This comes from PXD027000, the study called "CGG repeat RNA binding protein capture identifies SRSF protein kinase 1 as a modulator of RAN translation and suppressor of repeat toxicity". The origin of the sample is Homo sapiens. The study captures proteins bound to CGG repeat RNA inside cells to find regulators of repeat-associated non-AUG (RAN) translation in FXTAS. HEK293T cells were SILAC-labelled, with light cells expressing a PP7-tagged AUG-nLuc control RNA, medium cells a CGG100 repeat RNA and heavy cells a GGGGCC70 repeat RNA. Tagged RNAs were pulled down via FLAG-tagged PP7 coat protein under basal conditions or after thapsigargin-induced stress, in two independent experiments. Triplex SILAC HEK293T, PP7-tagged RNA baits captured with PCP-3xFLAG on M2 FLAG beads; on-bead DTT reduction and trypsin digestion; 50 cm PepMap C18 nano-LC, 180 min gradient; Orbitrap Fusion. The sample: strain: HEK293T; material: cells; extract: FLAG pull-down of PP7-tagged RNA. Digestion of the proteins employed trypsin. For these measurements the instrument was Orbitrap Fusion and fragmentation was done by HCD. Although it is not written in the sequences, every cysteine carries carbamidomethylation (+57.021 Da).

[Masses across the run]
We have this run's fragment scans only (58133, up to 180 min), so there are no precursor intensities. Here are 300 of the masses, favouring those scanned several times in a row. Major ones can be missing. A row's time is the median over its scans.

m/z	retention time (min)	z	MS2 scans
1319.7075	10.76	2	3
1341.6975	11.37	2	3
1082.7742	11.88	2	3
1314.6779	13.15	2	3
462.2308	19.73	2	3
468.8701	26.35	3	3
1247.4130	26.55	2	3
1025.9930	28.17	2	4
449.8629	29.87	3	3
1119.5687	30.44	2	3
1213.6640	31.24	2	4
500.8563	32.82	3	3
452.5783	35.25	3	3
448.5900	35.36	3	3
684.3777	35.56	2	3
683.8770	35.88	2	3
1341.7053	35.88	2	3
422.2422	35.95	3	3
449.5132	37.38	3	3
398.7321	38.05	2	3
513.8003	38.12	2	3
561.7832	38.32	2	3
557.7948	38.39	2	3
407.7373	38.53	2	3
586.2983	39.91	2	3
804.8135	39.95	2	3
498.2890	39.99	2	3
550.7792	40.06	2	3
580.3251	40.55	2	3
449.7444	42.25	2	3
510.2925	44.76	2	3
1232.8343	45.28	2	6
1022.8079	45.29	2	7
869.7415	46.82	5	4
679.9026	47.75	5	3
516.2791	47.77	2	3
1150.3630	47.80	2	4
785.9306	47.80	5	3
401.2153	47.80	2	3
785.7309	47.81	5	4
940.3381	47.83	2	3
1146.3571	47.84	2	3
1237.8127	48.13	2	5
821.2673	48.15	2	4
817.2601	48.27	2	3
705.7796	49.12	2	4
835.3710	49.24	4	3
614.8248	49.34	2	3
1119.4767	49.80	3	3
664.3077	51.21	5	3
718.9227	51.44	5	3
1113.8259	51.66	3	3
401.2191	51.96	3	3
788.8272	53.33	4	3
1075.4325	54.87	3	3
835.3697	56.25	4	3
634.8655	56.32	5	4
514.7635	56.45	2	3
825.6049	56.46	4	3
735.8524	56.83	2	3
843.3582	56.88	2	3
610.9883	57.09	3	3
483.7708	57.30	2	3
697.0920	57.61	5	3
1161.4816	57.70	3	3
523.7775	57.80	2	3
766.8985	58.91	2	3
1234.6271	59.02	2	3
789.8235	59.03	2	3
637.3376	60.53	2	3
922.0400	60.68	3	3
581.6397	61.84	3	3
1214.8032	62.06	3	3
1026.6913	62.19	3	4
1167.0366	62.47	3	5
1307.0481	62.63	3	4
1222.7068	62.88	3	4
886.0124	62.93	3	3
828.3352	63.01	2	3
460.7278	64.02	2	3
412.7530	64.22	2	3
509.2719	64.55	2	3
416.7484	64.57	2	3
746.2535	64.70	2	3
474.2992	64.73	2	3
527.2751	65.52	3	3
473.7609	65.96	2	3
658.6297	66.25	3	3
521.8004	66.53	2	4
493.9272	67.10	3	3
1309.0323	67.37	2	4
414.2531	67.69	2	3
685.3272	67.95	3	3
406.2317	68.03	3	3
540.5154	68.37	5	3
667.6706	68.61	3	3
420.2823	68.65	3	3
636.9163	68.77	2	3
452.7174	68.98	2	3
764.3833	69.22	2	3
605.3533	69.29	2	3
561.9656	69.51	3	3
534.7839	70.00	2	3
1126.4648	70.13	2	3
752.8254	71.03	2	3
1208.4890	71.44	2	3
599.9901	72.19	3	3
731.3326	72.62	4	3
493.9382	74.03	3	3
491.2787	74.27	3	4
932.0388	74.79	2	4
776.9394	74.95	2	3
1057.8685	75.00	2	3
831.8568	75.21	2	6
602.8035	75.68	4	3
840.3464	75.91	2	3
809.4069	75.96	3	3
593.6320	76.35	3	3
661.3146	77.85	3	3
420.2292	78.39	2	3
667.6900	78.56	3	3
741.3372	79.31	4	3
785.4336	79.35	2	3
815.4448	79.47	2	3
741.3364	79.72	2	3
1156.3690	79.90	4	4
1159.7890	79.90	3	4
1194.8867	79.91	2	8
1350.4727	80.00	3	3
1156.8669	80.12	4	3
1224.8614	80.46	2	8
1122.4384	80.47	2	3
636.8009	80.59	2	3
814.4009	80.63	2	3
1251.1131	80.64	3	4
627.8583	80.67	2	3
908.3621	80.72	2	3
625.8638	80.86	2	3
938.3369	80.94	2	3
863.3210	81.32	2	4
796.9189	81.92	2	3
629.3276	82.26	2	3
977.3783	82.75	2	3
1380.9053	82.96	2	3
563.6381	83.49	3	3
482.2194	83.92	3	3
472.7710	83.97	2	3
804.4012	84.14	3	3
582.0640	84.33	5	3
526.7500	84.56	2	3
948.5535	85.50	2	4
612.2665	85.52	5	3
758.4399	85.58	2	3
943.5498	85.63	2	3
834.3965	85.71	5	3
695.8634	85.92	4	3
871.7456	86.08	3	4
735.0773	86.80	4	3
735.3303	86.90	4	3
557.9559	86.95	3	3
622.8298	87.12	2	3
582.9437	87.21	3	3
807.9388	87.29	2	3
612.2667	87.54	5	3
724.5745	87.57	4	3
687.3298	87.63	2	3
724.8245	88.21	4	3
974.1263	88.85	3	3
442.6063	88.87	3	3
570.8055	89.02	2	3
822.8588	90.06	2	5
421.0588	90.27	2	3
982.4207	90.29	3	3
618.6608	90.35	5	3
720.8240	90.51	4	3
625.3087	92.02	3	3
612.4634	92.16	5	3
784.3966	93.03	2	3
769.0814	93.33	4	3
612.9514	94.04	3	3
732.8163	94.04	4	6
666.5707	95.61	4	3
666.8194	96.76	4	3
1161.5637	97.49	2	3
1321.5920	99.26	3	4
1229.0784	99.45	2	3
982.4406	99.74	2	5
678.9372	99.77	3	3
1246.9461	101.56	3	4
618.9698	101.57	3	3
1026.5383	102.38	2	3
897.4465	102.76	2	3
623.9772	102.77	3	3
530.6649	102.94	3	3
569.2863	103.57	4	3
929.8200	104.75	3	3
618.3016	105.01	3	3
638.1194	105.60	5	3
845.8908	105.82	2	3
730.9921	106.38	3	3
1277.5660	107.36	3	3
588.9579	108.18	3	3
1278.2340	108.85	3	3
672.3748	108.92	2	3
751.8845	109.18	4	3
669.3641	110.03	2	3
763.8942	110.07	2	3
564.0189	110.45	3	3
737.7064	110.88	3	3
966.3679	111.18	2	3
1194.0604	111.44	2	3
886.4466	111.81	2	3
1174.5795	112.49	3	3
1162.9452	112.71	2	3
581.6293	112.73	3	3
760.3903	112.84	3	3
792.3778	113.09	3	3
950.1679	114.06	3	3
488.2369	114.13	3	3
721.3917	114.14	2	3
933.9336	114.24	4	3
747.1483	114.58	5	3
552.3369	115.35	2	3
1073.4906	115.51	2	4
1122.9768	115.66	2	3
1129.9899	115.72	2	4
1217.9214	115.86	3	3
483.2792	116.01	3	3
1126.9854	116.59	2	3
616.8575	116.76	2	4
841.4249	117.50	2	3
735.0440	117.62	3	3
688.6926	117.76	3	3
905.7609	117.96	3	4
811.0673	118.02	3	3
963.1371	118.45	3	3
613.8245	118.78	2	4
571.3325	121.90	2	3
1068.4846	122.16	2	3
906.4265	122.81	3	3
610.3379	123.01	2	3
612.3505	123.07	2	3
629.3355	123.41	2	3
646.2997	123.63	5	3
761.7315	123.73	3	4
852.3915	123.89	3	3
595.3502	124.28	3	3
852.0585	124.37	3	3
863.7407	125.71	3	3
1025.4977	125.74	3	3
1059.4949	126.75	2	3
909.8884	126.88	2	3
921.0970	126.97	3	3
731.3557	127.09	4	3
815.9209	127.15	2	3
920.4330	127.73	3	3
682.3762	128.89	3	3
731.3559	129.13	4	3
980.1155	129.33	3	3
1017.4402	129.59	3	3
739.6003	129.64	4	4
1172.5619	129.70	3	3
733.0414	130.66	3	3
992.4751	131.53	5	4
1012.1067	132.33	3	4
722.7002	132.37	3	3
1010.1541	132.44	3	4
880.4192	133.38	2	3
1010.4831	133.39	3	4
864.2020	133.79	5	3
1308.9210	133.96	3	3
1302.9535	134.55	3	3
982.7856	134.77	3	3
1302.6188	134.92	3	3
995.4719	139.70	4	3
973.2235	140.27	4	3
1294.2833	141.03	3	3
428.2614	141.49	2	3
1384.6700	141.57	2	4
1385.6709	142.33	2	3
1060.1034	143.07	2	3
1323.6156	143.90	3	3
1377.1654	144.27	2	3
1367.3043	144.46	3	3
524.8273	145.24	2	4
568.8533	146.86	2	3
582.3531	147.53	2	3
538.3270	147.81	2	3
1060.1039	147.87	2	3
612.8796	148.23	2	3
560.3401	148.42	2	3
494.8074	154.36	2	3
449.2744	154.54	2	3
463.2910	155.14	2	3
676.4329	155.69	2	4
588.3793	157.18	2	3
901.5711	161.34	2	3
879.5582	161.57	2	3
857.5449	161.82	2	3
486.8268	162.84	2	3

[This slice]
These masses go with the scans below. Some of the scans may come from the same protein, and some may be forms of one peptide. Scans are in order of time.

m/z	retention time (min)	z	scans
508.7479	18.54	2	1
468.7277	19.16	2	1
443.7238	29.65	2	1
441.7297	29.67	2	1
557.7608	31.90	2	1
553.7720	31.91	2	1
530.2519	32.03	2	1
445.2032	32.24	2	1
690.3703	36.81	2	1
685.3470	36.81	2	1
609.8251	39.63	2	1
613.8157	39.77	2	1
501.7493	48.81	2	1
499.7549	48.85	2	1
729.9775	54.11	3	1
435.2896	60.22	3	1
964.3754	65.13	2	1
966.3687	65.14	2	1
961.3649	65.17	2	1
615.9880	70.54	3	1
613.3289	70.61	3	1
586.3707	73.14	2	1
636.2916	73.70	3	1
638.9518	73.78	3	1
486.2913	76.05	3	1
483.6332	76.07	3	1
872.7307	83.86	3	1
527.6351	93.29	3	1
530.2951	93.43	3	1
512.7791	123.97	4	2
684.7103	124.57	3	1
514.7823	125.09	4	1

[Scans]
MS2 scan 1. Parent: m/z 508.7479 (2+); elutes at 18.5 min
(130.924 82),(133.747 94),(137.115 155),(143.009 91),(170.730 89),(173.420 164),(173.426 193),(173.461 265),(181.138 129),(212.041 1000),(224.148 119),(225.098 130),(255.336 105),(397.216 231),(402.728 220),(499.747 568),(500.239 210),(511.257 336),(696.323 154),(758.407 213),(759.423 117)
Possible identities:
- EEDK[+4.0251]NSER[+6.0201]: 99%
Interpreted peaks: 181.138 y1, 397.216 y3, 499.747 precursor-H2O(2+), 500.239 precursor-NH3(2+), 511.257 y4, 758.407 y6

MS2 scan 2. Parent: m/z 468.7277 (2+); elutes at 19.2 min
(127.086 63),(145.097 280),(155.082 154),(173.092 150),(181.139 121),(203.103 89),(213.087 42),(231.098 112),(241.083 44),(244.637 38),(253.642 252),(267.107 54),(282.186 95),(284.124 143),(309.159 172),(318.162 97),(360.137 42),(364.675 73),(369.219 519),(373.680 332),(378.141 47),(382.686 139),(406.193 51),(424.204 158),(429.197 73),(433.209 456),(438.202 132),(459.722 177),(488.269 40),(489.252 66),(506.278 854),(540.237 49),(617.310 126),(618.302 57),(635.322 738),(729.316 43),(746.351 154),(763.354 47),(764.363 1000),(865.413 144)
Possible identities:
- ATEEHSTR[+6.0201]: 99%
Interpreted peaks: 145.097 a2, 155.082 b2-H2O, 173.092 b2, 181.139 y1, 203.103 internal TE-CO, 213.087 internal TE-H2O, 231.098 internal TE, 244.637 y4-H2O(2+), 253.642 y4(2+), 267.107 internal EH, 282.186 y2, 284.124 b3-H2O, 309.159 y5-H2O(2+), 318.162 y5(2+), 369.219 y3, 373.680 y6-H2O(2+), 382.686 y6(2+), 424.204 y7-H2O(2+), 433.209 y7(2+), 459.722 precursor-H2O(2+), 488.269 y4-H2O, 489.252 y4-NH3, 506.278 y4, 617.310 y5-H2O, 635.322 y5, 746.351 y6-H2O, 764.363 y6, 865.413 y7

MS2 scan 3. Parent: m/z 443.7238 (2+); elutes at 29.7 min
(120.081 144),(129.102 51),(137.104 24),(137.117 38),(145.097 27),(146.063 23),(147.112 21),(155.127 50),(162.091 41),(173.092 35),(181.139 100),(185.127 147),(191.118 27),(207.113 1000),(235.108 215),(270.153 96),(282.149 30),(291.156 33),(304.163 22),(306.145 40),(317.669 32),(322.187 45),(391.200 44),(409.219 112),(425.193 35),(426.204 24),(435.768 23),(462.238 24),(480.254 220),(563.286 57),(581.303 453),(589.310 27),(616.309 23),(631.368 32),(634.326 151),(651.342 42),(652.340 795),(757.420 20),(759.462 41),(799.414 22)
Possible identities:
- SFATASHR[+10.0083]: 99%
Interpreted peaks: 120.081 F immonium, 145.097 internal AT-CO, 173.092 internal AT, 185.127 y1, 207.113 a2, 235.108 b2, 282.149 y5-H2O(2+), 291.156 y5(2+), 306.145 b3, 317.669 y6-H2O(2+), 322.187 y2, 391.200 internal FATA, 409.219 y3, 480.254 y4, 581.303 y5, 634.326 y6-H2O, 652.340 y6, 799.414 y7

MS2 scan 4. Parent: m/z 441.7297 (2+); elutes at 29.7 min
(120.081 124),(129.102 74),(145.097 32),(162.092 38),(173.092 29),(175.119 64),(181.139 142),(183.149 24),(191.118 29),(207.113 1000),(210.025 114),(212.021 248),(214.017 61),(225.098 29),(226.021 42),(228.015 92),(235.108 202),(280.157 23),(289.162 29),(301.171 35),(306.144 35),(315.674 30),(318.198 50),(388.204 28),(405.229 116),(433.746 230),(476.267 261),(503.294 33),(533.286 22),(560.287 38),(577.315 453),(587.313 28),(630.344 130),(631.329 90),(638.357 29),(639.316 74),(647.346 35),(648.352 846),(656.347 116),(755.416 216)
Relative to scan 3, the neutral mass is about 3.99 Da lighter. Shared peaks include that scan's b2 and b3. Shifted by that mass: scan 3's y1 to 181.139, y2 to 318.198, y3 to 405.229, y4 to 476.267, y5 to 577.315.
Possible identities:
- SFATASHR[+6.0201]: 99%
Interpreted peaks: 120.081 F immonium, 145.097 internal AT-CO, 173.092 internal AT, 181.139 y1, 207.113 a2, 225.098 internal SH, 235.108 b2, 280.157 y5-H2O(2+), 289.162 y5(2+), 301.171 y2-NH3, 306.144 b3, 315.674 y6-H2O(2+), 318.198 y2, 388.204 y3-NH3, 405.229 y3, 476.267 y4, 560.287 y5-NH3, 577.315 y5, 630.344 y6-H2O, 631.329 y6-NH3, 648.352 y6

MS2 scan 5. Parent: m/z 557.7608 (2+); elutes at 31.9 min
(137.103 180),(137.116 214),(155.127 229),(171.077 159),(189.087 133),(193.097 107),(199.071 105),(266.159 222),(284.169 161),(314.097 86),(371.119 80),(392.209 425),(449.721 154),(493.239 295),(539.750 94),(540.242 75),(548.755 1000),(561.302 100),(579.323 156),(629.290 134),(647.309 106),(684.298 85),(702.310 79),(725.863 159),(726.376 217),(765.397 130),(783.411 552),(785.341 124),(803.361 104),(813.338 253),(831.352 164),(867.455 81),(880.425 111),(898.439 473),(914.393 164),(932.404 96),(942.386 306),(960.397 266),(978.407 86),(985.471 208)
Possible identities:
- ESDGFR[+10.0083]EEK[+8.0142]: 99%
Interpreted peaks: 137.116 y1-H2O, 155.127 y1, 189.087 a2, 199.071 b2-H2O, 266.159 y2-H2O, 284.169 y2, 314.097 b3-H2O, 371.119 b4-H2O, 392.209 y6(2+), 449.721 y7(2+), 493.239 y8(2+), 548.755 precursor-H2O(2+), 579.323 y4, 684.298 b6-H2O, 702.310 b6, 765.397 y6-H2O, 783.411 y6, 803.361 a7, 813.338 b7-H2O, 831.352 b7, 880.425 y7-H2O, 898.439 y7, 932.404 a8, 942.386 b8-H2O, 960.397 b8, 985.471 y8

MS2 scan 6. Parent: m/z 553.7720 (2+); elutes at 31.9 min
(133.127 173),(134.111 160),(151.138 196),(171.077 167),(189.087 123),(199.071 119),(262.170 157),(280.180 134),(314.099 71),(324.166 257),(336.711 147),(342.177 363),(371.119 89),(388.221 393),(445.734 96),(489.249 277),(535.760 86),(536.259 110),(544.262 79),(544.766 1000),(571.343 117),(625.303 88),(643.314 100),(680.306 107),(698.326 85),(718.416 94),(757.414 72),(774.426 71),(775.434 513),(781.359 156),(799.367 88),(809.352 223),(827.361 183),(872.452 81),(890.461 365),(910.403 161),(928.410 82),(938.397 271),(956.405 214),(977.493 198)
Against scan 5, the neutral mass is about 7.98 Da lighter. Shifted by that mass, divided by the ion's charge: scan 5's y4 to 571.343, y6 to 775.434, y6(2+) to 388.221, y7 to 890.461, y7(2+) to 445.734.
Possible identities:
- ESDGFR[+6.0201]EEK[+4.0251]: 99%
Interpreted peaks: 133.127 y1-H2O, 134.111 y1-NH3, 151.138 y1, 189.087 a2, 199.071 b2-H2O, 262.170 y2-H2O, 280.180 y2, 314.099 b3-H2O, 371.119 b4-H2O, 388.221 y6(2+), 445.734 y7(2+), 489.249 y8(2+), 544.766 precursor-H2O(2+), 571.343 y4, 680.306 b6-H2O, 698.326 b6, 718.416 y5, 775.434 y6, 799.367 a7, 809.352 b7-H2O, 827.361 b7, 872.452 y7-H2O, 890.461 y7, 928.410 a8, 938.397 b8-H2O, 956.405 b8, 977.493 y8

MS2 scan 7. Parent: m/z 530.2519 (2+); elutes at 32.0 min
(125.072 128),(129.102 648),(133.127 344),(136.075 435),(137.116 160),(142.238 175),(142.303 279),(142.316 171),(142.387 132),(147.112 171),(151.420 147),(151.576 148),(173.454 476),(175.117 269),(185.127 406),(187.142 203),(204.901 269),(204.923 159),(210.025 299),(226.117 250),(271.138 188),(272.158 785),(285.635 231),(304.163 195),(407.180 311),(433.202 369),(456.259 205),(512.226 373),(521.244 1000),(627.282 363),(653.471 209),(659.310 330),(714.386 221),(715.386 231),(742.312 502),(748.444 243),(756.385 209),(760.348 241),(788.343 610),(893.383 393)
Possible identities:
- R[+10.0083]FTDEESR[+10.0083]: 98%
Interpreted peaks: 185.127 y1, 272.158 y2, 512.226 y4-H2O, 521.244 precursor-H2O(2+), 659.310 b5, 760.348 a6, 788.343 b6, 893.383 y7

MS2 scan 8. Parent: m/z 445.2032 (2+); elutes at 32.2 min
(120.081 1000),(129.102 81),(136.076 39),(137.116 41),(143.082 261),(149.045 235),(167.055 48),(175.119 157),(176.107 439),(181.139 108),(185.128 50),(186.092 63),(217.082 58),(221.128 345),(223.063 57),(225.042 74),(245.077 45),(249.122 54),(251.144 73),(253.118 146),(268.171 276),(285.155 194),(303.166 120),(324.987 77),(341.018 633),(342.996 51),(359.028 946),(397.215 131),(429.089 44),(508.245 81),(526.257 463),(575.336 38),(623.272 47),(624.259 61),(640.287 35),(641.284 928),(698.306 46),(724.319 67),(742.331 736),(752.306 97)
Possible identities:
- FTDEESR[+6.0201]: 99%
Interpreted peaks: 120.081 F immonium, 181.139 y1, 217.082 internal TD, 221.128 a2, 245.077 internal DE, 249.122 b2, 251.144 y2-NH3, 268.171 y2, 397.215 y3, 508.245 y4-H2O, 526.257 y4, 623.272 y5-H2O, 624.259 y5-NH3, 641.284 y5, 724.319 y6-H2O, 742.331 y6

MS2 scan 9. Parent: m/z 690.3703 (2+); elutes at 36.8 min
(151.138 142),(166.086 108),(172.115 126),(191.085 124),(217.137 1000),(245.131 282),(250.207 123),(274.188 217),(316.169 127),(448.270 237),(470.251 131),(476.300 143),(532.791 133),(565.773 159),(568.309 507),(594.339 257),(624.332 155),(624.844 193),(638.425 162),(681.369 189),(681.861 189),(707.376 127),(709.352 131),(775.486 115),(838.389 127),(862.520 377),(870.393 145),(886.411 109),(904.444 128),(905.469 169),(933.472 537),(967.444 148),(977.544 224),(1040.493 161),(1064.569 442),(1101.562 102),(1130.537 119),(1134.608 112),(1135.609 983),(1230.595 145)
Possible identities:
- MIASDSHR[+6.0201]PEVK[+4.0251]: 99%
Interpreted peaks: 151.138 y1, 217.137 a2, 245.131 b2, 250.207 y2, 316.169 b3, 476.300 y4, 532.791 y9(2+), 565.773 b10(2+), 568.309 y10(2+), 624.844 y11(2+), 638.425 y5, 681.369 precursor-H2O(2+), 681.861 precursor-NH3(2+), 775.486 y6, 862.520 y7, 904.444 b8, 977.544 y8, 1064.569 y9, 1130.537 b10, 1135.609 y10

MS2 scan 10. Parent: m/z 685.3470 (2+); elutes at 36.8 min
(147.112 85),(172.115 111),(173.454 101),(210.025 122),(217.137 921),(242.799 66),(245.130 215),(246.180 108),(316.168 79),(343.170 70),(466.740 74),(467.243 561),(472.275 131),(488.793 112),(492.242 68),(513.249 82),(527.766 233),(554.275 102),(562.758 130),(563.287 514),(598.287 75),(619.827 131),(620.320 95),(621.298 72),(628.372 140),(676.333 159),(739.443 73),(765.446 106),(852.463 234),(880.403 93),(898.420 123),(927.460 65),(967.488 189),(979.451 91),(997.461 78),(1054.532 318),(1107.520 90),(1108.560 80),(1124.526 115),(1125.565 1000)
Against scan 9, this peptide measures about 10.05 Da lighter. Shared peaks include that scan's b2 and b3. Shifted by that mass: that scan's y5 to 628.372, y6 to 765.446, y7 to 852.463, y8 to 967.488, y9 to 1054.532.
Possible identities:
- MIASDSHRPEVK: 99%
Interpreted peaks: 147.112 y1, 217.137 a2, 245.130 b2, 246.180 y2, 316.168 b3, 472.275 y4, 527.766 y9(2+), 554.275 y10-H2O(2+), 562.758 b10(2+), 563.287 y10(2+), 619.827 y11(2+), 628.372 y5, 676.333 precursor-H2O(2+), 765.446 y6, 852.463 y7, 880.403 b8-H2O, 898.420 b8, 967.488 y8, 1054.532 y9, 1124.526 b10, 1125.565 y10

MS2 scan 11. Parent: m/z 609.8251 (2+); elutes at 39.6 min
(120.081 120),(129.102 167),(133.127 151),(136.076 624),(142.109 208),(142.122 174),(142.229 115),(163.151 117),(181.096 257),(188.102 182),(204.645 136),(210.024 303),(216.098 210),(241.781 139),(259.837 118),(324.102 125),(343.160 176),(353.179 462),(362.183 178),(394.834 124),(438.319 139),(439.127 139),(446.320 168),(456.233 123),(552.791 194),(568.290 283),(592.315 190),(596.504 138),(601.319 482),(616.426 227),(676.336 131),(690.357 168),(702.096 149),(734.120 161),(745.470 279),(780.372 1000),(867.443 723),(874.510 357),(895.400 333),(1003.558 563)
Possible identities:
- NTEEEGLK[+4.0251]YK[+4.0251]: 99%
Interpreted peaks: 133.127 y1-H2O, 136.076 Y immonium, 188.102 a2, 216.098 b2, 446.320 y3, 601.319 precursor-NH3(2+), 616.426 y5, 745.470 y6, 874.510 y7, 1003.558 y8

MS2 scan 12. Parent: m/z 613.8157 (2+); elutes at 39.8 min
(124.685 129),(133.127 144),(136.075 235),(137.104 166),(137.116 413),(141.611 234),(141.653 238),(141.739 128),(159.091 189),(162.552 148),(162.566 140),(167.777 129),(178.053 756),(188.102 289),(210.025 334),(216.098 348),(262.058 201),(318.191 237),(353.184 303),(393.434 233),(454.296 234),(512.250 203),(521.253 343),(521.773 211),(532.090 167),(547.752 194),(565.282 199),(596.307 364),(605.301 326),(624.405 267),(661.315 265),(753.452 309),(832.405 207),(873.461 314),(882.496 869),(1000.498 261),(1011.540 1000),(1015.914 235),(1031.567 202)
Against scan 11, the neutral mass is about 7.98 Da heavier. Shared peaks include that scan's b2. Moved by the same mass: scan 11's y3 to 454.296, y5 to 624.405, y6 to 753.452, y7 to 882.496, y8 to 1011.540.
Possible identities:
- NTEEEGLK[+8.0142]YK[+8.0142]: 99%
Interpreted peaks: 136.075 Y immonium, 137.116 y1-H2O, 188.102 a2, 216.098 b2, 318.191 y2, 454.296 y3, 605.301 precursor-NH3(2+), 624.405 y5, 753.452 y6, 882.496 y7, 1011.540 y8

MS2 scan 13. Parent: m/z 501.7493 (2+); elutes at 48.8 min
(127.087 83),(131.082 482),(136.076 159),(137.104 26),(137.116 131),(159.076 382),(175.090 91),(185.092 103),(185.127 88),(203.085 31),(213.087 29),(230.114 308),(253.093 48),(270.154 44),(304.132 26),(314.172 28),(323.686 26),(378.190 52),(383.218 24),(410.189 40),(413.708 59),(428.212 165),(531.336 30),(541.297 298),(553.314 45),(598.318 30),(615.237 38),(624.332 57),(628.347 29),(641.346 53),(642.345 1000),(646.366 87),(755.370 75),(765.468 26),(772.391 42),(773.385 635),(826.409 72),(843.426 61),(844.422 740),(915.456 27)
Possible identities:
- SAAMTLNER[+10.0083]: 99%
Interpreted peaks: 131.082 a2, 159.076 b2, 175.090 internal AM-CO, 185.127 y1, 203.085 internal AM, 230.114 b3, 304.132 internal AMT, 314.172 y2, 378.190 y6-H2O(2+), 413.708 y7-H2O(2+), 428.212 y3, 541.297 y4, 624.332 y5-H2O, 642.345 y5, 755.370 y6-H2O, 773.385 y6, 826.409 y7-H2O, 844.422 y7, 915.456 y8

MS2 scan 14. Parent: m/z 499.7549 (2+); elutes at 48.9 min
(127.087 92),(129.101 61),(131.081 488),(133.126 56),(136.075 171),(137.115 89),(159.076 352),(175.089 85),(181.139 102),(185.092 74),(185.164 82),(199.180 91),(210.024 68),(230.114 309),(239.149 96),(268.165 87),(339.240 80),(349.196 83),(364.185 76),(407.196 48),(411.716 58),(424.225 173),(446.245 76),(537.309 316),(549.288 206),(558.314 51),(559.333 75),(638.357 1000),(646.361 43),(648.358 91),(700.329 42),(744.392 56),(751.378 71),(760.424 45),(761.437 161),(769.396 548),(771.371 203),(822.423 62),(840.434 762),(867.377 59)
Against scan 13, this peptide measures about 3.99 Da lighter. The peaks in common include scan 13's b2 and b3. Moved by the same mass: that scan's y1 to 181.139, y3 to 424.225, y4 to 537.309, y5 to 638.357, y6 to 769.396.
Possible identities:
- SAAMTLNER[+6.0201]: 99%
Interpreted peaks: 131.081 a2, 159.076 b2, 181.139 y1, 230.114 b3, 407.196 y3-NH3, 411.716 y7-H2O(2+), 424.225 y3, 537.309 y4, 638.357 y5, 769.396 y6, 822.423 y7-H2O, 840.434 y7

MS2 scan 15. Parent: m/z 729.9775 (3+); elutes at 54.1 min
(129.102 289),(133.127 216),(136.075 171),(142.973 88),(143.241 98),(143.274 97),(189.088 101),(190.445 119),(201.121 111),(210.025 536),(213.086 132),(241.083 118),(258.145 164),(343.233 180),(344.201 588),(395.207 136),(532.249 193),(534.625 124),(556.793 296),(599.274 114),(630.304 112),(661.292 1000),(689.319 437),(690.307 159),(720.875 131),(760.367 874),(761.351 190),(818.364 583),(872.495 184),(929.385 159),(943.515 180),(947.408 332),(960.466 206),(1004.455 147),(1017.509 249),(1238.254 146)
Possible identities:
- QK[+4.0251]FNDSEGDDTEETEDYR[+6.0201]: 60%
Interpreted peaks: 136.075 Y immonium, 344.201 y2, 689.319 y5, 818.364 y6, 929.385 y7-H2O, 947.408 y7

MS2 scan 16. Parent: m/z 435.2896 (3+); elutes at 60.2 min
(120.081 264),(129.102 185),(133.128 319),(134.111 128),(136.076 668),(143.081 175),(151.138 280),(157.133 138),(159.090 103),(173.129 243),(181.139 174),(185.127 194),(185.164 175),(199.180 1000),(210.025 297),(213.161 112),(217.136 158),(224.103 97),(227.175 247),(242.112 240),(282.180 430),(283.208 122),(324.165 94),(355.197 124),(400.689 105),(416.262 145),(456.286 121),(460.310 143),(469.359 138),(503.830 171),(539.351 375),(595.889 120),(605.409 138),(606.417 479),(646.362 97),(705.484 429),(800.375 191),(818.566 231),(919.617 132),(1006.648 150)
Possible identities:
- LLASTLVHSVK[+4.0251]K[+4.0251]: 99%
Interpreted peaks: 133.128 y1-H2O, 134.111 y1-NH3, 151.138 y1, 157.133 internal LA-CO, 185.127 internal LA, 185.164 internal LV-CO, 199.180 a2, 213.161 internal LV, 227.175 b2, 324.165 internal VHS, 456.286 internal HSVK[+4.0251], 460.310 y8(2+), 469.359 y4, 503.830 y9(2+), 539.351 y10(2+), 595.889 y11(2+), 606.417 y5, 705.484 y6, 818.566 y7, 919.617 y8, 1006.648 y9

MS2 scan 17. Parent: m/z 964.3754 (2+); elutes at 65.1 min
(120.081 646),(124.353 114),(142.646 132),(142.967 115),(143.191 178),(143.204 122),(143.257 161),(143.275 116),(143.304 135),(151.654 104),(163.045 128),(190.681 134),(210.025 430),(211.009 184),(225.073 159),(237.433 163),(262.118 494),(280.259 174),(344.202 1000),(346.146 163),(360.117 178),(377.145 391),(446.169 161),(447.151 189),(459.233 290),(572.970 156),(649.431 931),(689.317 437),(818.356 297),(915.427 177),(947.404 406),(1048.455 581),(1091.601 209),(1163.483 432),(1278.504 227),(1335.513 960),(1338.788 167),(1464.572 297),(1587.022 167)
Possible identities:
- FNDSEGDDTEETEDYR[+6.0201]: 99%
Interpreted peaks: 120.081 F immonium, 262.118 b2, 344.202 y2, 360.117 b3-NH3, 377.145 b3, 446.169 b4-H2O, 447.151 b4-NH3, 459.233 y3, 689.317 y5, 818.356 y6, 947.404 y7, 1048.455 y8, 1163.483 y9, 1278.504 y10, 1335.513 y11, 1464.572 y12

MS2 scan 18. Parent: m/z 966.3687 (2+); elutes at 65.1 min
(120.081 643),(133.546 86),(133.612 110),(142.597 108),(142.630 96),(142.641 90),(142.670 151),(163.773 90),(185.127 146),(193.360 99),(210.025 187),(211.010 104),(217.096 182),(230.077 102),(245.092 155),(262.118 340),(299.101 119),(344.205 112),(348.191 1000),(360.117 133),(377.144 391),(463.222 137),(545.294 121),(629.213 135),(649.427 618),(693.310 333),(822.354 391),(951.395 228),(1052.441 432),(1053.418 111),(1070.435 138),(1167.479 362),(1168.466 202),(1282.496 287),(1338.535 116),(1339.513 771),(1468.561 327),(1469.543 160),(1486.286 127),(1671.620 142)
Relative to scan 17, this peptide measures about 3.99 Da heavier. Shared peaks include scan 17's b2 and b3. Moved by the same mass: that scan's y2 to 348.191, y3 to 463.222, y5 to 693.310, y6 to 822.354, y7 to 951.395.
Possible identities:
- FNDSEGDDTEETEDYR[+10.0083]: 99%
Interpreted peaks: 120.081 F immonium, 185.127 y1, 230.077 internal ND, 245.092 b2-NH3, 262.118 b2, 348.191 y2, 360.117 b3-NH3, 377.144 b3, 463.222 y3, 693.310 y5, 822.354 y6, 951.395 y7, 1052.441 y8, 1167.479 y9, 1282.496 y10, 1339.513 y11, 1468.561 y12, 1469.543 b13

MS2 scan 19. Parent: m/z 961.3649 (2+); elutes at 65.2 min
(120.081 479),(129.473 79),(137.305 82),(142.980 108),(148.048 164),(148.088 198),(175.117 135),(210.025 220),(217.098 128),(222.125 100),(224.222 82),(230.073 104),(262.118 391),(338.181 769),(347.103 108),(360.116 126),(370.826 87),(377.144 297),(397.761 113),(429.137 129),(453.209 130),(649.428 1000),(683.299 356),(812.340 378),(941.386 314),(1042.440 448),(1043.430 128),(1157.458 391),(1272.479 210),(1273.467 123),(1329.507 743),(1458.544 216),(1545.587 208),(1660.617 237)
Against scan 17, this peptide measures about 6.02 Da lighter. The peaks in common include scan 17's b2 and b3. Moved by the same mass: that scan's y2 to 338.181, y3 to 453.209, y5 to 683.299, y6 to 812.340, y7 to 941.386.
Possible identities:
- FNDSEGDDTEETEDYR: 99%
Interpreted peaks: 120.081 F immonium, 175.117 y1, 262.118 b2, 338.181 y2, 360.116 b3-NH3, 377.144 b3, 453.209 y3, 683.299 y5, 812.340 y6, 941.386 y7, 1042.440 y8, 1157.458 y9, 1272.479 y10, 1329.507 y11, 1458.544 y12, 1545.587 y13, 1660.617 y14

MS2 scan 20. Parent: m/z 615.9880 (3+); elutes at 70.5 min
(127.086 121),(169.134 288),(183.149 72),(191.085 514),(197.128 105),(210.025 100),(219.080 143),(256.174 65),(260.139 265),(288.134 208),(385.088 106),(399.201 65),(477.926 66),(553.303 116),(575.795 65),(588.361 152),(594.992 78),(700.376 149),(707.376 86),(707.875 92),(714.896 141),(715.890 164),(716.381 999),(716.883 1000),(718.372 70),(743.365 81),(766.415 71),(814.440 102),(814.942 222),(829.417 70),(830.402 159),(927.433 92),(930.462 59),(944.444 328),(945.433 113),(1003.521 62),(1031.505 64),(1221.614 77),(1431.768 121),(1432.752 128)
Possible identities:
- M[+15.9949]APVPLDDSNR[+10.0083]PASLTK[+8.0142]: 60%
Interpreted peaks: 191.085 a2, 219.080 b2, 256.174 y2, 288.134 a3, 707.376 y13-H2O(2+), 707.875 y13-NH3(2+), 716.381 y13(2+), 716.883 y13(2+) isotope, 814.440 y15(2+), 1221.614 y11, 1431.768 y13

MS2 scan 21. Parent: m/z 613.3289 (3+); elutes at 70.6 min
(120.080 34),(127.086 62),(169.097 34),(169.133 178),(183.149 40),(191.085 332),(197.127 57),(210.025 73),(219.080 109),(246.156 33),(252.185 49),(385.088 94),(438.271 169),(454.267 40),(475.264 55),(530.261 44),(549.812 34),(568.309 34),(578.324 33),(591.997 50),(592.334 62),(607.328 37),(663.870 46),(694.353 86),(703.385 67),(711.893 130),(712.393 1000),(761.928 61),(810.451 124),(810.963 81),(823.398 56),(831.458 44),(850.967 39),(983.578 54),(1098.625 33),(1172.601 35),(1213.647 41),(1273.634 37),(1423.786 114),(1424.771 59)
Possible identities:
- M[+15.9949]APVPLDDSNR[+6.0201]PASLTK[+4.0251]: 99%
Interpreted peaks: 169.097 internal AP, 169.133 internal PV-CO, 191.085 a2, 197.127 internal PV, 219.080 b2, 252.185 y2, 549.812 y10(2+), 591.997 precursor-CH4SO(3+), 592.334 precursor-CH4SO(3+) isotope, 607.328 y11(2+), 663.870 y12(2+), 703.385 y13-H2O(2+), 712.393 y13(2+), 761.928 y14(2+), 810.451 y15(2+), 983.578 y9, 1098.625 y10, 1213.647 y11, 1423.786 y13

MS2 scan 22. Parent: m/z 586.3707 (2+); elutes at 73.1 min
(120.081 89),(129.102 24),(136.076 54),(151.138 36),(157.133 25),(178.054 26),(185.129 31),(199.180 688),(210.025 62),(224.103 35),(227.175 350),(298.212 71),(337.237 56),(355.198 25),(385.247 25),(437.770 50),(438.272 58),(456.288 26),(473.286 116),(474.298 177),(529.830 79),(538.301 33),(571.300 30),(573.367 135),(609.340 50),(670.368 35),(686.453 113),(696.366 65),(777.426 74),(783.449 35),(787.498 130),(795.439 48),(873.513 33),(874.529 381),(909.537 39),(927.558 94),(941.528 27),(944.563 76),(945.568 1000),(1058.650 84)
Compared with scan 16, this peptide measures about 132.12 Da lighter. Recurring here: scan 16's b2 and y1. Moved by the same mass: scan 16's y4 to 337.237 (y3 here), y5 to 474.298 (y4 here), y6 to 573.367 (y5 here), y7 to 686.453 (y6 here), y8 to 787.498 (y7 here).
Possible identities:
- LLASTLVHSVK[+4.0251]: 99%
Interpreted peaks: 151.138 y1, 157.133 internal LA-CO, 185.129 internal LA, 199.180 a2, 227.175 b2, 298.212 b3, 337.237 y3, 385.247 b4, 437.770 y8(2+), 456.288 y4-H2O, 473.286 y9(2+), 474.298 y4, 529.830 y10(2+), 573.367 y5, 686.453 y6, 787.498 y7, 874.529 y8, 927.558 y9-H2O, 945.568 y9, 1058.650 y10

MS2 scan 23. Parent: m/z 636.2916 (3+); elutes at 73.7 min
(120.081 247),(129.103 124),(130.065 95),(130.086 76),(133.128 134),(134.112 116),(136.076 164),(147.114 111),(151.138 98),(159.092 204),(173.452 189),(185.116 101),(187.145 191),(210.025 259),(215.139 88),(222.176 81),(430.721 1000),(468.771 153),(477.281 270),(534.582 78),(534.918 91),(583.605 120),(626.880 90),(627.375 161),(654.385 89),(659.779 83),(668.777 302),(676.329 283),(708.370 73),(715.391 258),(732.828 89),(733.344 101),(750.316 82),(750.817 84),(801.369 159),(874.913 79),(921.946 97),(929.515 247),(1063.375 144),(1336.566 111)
Possible identities:
- GTFHDDR[+6.0201]DDGVDYWAK[+4.0251]: 90%
Interpreted peaks: 120.081 F immonium, 133.128 y1-H2O, 134.112 y1-NH3, 136.076 Y immonium, 151.138 y1, 159.092 W immonium, 222.176 y2, 534.582 y13(3+), 534.918 y13(3+) isotope, 583.605 y14(3+), 659.779 b12-H2O(2+), 668.777 b12(2+), 732.828 y12(2+), 750.316 b13(2+), 750.817 b13(2+) isotope, 801.369 y13(2+), 874.913 y14(2+), 1336.566 b12

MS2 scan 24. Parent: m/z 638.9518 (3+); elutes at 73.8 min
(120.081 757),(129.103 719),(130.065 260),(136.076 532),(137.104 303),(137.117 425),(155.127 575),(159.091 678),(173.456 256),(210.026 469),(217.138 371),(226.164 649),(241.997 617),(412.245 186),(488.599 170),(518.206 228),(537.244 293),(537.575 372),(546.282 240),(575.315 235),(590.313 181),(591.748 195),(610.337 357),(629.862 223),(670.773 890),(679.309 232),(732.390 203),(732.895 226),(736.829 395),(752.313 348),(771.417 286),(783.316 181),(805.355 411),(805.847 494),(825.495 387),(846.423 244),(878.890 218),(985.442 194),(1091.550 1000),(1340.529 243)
Relative to scan 23, this peptide measures about 7.98 Da heavier. Shifted by that mass, divided by the ion's charge: that scan's y12(2+) to 736.829, y13(2+) to 805.355, y14(2+) to 878.890.
Possible identities:
- GTFHDDR[+10.0083]DDGVDYWAK[+8.0142]: 99%
Interpreted peaks: 120.081 F immonium, 136.076 Y immonium, 137.117 y1-H2O, 155.127 y1, 159.091 W immonium, 226.164 y2, 412.245 y3, 575.315 y4, 670.773 b12(2+), 679.309 y11(2+), 736.829 y12(2+), 752.313 b13(2+), 805.355 y13(2+), 846.423 y7, 878.890 y14(2+), 1340.529 b12

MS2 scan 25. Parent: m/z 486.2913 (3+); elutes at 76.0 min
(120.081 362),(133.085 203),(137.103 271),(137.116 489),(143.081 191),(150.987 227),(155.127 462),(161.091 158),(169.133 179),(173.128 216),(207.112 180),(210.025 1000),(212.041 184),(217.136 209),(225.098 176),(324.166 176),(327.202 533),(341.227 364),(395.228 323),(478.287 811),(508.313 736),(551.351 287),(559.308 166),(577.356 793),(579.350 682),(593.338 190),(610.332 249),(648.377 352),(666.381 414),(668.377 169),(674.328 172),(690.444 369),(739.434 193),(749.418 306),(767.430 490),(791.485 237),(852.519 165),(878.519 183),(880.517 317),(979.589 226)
Possible identities:
- DR[+10.0083]LLASTLVHSVK[+8.0142]: 99%
Interpreted peaks: 137.116 y1-H2O, 155.127 y1, 225.098 internal HS, 324.166 internal VHS, 341.227 y3, 395.228 b3, 478.287 y4, 508.313 b4, 551.351 a5, 577.356 y5, 579.350 b5, 593.338 b11-H2O(2+), 648.377 b6-H2O, 666.381 b6, 690.444 y6, 739.434 a7, 749.418 b7-H2O, 767.430 b7, 791.485 y7, 852.519 a8, 878.519 y8, 880.517 b8, 979.589 b9

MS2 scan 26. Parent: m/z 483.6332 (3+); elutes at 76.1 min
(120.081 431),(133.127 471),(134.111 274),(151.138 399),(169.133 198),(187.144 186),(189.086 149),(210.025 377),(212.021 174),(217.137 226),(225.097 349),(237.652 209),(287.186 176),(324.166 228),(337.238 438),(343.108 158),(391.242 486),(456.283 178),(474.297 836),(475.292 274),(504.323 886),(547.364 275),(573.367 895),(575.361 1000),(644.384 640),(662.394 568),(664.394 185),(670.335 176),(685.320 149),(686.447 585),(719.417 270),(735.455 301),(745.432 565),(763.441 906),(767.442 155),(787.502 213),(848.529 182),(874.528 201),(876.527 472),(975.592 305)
Compared with scan 22, the neutral mass is about 277.15 Da heavier. Recurring here: scan 22's y1, y3, y4, y5, y6, y7 and y8. Shifted by that mass: scan 22's b2 to 504.323 (b4 here), b3 to 575.361 (b5 here), b4 to 662.394 (b6 here).
Possible identities:
- DR[+6.0201]LLASTLVHSVK[+4.0251]: 99%
Interpreted peaks: 133.127 y1-H2O, 134.111 y1-NH3, 151.138 y1, 189.086 internal ST, 225.097 internal HS, 237.652 y4(2+), 287.186 y5(2+), 324.166 internal VHS, 337.238 y3, 391.242 b3, 456.283 y4-H2O, 474.297 y4, 504.323 b4, 547.364 a5, 573.367 y5, 575.361 b5, 644.384 b6-H2O, 662.394 b6, 686.447 y6, 745.432 b7-H2O, 763.441 b7, 787.502 y7, 848.529 a8, 874.528 y8, 876.527 b8, 975.592 b9

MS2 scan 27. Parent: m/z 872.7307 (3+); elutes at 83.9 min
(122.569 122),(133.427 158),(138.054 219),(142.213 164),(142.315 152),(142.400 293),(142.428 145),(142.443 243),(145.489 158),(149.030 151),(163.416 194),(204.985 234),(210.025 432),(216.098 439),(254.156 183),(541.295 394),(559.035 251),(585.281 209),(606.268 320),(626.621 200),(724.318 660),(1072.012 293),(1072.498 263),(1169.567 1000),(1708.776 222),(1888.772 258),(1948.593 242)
Possible identities:
- SQEEPK[+4.0251]DTFEHDPSESIDEFNK[+4.0251]: 60%
Interpreted peaks: 216.098 b2, 541.295 y4, 585.281 y10(2+), 724.318 b12(2+), 1072.012 y18(2+), 1072.498 y9, 1169.567 y10

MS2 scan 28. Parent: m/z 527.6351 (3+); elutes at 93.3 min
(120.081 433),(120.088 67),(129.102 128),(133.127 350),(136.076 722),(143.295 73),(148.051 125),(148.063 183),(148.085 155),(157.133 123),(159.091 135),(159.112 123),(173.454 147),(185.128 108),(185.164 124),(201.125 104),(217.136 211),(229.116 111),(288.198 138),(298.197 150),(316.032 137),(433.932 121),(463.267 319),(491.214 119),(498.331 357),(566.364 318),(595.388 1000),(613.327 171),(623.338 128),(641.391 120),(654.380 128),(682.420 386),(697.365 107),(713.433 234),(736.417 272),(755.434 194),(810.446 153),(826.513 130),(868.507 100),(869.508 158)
Possible identities:
- LK[+4.0251]DLFDYSPPLHK[+4.0251]: 75%
Interpreted peaks: 120.081 F immonium, 133.127 y1-H2O, 136.076 Y immonium, 288.198 y2, 298.197 y5(2+), 491.214 internal DLFD, 498.331 y4, 595.388 y5, 682.420 y6, 736.417 b6

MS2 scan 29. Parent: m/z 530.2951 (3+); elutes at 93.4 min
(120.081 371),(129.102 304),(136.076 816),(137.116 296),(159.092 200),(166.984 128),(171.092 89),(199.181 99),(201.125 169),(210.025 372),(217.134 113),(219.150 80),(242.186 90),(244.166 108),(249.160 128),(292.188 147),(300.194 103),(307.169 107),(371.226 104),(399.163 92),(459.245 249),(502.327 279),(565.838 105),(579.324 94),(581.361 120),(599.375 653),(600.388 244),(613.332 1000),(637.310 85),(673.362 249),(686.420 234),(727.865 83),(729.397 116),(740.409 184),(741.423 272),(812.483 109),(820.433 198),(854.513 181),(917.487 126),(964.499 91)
Possible identities:
- LK[+8.0142]DLFDYSPPLHK[+8.0142]: 99%
Interpreted peaks: 120.081 F immonium, 136.076 Y immonium, 137.116 y1-H2O, 292.188 y2, 300.194 y5(2+), 502.327 y4, 599.375 y5, 686.420 y6, 729.397 y12-H2O(2+), 740.409 b6, 964.499 y8

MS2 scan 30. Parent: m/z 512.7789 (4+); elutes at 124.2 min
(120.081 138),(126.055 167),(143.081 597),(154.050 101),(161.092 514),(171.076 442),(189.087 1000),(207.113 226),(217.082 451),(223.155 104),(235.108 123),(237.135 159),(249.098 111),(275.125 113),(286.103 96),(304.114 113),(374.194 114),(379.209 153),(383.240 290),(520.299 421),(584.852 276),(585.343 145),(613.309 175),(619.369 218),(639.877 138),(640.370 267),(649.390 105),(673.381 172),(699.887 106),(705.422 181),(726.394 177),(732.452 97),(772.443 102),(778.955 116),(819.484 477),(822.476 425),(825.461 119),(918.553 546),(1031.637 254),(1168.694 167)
Possible identities:
- STSESFIQHIVSLVHHVK: 99%
Interpreted peaks: 120.081 F immonium, 161.092 a2, 171.076 b2-H2O, 189.087 b2, 207.113 internal SF-CO, 217.082 internal SE, 235.108 internal SF, 237.135 internal VH, 275.125 internal HH, 286.103 internal SES-H2O, 304.114 internal SES, 374.194 internal VHH, 379.209 internal IQH, 383.240 y3, 520.299 y4, 584.852 y10(2+), 619.369 y5, 639.877 y11-H2O(2+), 640.370 y11-NH3(2+), 705.422 y12(2+), 732.452 y6, 778.955 y13(2+), 819.484 y7, 822.476 y14(2+), 918.553 y8, 1031.637 y9, 1168.694 y10

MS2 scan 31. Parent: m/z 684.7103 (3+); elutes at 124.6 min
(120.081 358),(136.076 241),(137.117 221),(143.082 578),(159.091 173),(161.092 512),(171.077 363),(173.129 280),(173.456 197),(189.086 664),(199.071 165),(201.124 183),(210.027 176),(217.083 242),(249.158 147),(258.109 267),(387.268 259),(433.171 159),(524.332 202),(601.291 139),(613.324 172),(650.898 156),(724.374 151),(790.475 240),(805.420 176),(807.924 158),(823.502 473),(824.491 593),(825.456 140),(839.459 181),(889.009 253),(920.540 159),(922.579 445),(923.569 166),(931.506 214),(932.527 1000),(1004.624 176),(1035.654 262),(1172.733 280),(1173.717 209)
Relative to scan 30, the neutral mass is about 4.02 Da heavier. Recurring here: scan 30's b2. Shifted by that mass: scan 30's y3 to 387.268, y4 to 524.332, y7 to 823.502, y8 to 922.579, y9 to 1035.654.
Possible identities:
- STSESFIQHIVSLVHHVK[+4.0251]: 99%
Interpreted peaks: 120.081 F immonium, 161.092 a2, 171.077 b2-H2O, 173.129 internal SL-CO, 189.086 b2, 199.071 internal SE-H2O, 201.124 internal SL, 217.083 internal SE, 258.109 b3-H2O, 387.268 y3, 524.332 y4, 650.898 y11(2+), 823.502 y7, 824.491 y14(2+), 889.009 y15(2+), 922.579 y8, 932.527 y16(2+), 1035.654 y9, 1172.733 y10

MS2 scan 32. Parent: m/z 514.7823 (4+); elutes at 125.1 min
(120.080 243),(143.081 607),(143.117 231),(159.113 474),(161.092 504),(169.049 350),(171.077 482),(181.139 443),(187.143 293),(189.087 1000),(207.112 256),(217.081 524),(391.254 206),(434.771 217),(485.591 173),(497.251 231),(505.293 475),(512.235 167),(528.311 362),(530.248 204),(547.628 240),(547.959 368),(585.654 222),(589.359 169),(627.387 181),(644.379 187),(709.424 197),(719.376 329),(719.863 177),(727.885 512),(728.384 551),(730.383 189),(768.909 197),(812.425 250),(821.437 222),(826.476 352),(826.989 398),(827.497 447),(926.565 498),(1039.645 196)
Compared with scan 30, the neutral mass is about 8.01 Da heavier. The peaks in common include that scan's b2. Moved by the same mass: scan 30's y3 to 391.254, y4 to 528.311, y5 to 627.387, y7 to 827.497, y8 to 926.565.
Possible identities:
- STSESFIQHIVSLVHHVK[+8.0142]: 99%
Interpreted peaks: 120.080 F immonium, 161.092 a2, 171.077 b2-H2O, 189.087 b2, 391.254 y3, 528.311 y4, 627.387 y5, 644.379 y11-NH3(2+), 709.424 y12(2+), 826.476 y14(2+), 827.497 y7, 926.565 y8, 1039.645 y9

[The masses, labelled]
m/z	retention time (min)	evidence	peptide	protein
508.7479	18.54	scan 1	EEDK[+4.0251]NSER[+6.0201]	BCLAF1
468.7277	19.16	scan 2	ATEEHSTR[+6.0201]	BCLAF1
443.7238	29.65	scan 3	SFATASHR[+10.0083]	BCLAF1
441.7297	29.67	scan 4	SFATASHR[+6.0201]	BCLAF1
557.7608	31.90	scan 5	ESDGFR[+10.0083]EEK[+8.0142]	BCLAF1
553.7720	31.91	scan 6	ESDGFR[+6.0201]EEK[+4.0251]	BCLAF1
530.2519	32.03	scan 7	R[+10.0083]FTDEESR[+10.0083]	BCLAF1
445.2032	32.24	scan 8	FTDEESR[+6.0201]	BCLAF1
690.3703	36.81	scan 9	MIASDSHR[+6.0201]PEVK[+4.0251]	BCLAF1
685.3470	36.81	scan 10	MIASDSHRPEVK	BCLAF1
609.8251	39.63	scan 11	NTEEEGLK[+4.0251]YK[+4.0251]	BCLAF1
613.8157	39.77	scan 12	NTEEEGLK[+8.0142]YK[+8.0142]	BCLAF1
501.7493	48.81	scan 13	SAAMTLNER[+10.0083]	BCLAF1
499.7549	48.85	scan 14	SAAMTLNER[+6.0201]	BCLAF1
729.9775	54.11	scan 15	QK[+4.0251]FNDSEGDDTEETEDYR[+6.0201] (uncertain)	BCLAF1, if the peptide is right
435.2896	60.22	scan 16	LLASTLVHSVK[+4.0251]K[+4.0251]	BCLAF1
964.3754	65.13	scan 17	FNDSEGDDTEETEDYR[+6.0201]	BCLAF1
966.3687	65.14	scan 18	FNDSEGDDTEETEDYR[+10.0083]	BCLAF1
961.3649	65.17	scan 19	FNDSEGDDTEETEDYR	BCLAF1
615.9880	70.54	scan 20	M[+15.9949]APVPLDDSNR[+10.0083]PASLTK[+8.0142] (uncertain)	BCLAF1, if the peptide is right
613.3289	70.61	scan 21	M[+15.9949]APVPLDDSNR[+6.0201]PASLTK[+4.0251]	BCLAF1
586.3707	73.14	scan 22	LLASTLVHSVK[+4.0251]	BCLAF1
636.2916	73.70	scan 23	GTFHDDR[+6.0201]DDGVDYWAK[+4.0251]	a variant or close relative of BCLAF1
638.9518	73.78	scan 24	GTFHDDR[+10.0083]DDGVDYWAK[+8.0142]	a variant or close relative of BCLAF1
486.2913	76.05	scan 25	DR[+10.0083]LLASTLVHSVK[+8.0142]	BCLAF1
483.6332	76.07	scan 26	DR[+6.0201]LLASTLVHSVK[+4.0251]	BCLAF1
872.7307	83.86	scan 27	SQEEPK[+4.0251]DTFEHDPSESIDEFNK[+4.0251] (uncertain)	BCLAF1, if the peptide is right
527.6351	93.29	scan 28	LK[+4.0251]DLFDYSPPLHK[+4.0251] (uncertain)	BCLAF1, if the peptide is right
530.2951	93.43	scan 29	LK[+8.0142]DLFDYSPPLHK[+8.0142]	BCLAF1
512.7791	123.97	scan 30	STSESFIQHIVSLVHHVK	BCLAF1
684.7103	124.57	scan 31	STSESFIQHIVSLVHHVK[+4.0251]	BCLAF1
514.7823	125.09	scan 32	STSESFIQHIVSLVHHVK[+8.0142]	BCLAF1

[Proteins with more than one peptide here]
- Scans 1, 2, 3, 4, 5, 6, 7, 8, 9, 10, 11, 12, 13, 14, 16, 17, 18, 19, 21, 22, 23, 24, 25, 26, 29, 30, 31 and 32: 17 peptides of Bcl-2-associated transcription factor 1 (BCLAF1, Q9NYF8) or of its close relatives. Scans 15, 20, 27 and 28 may belong here too.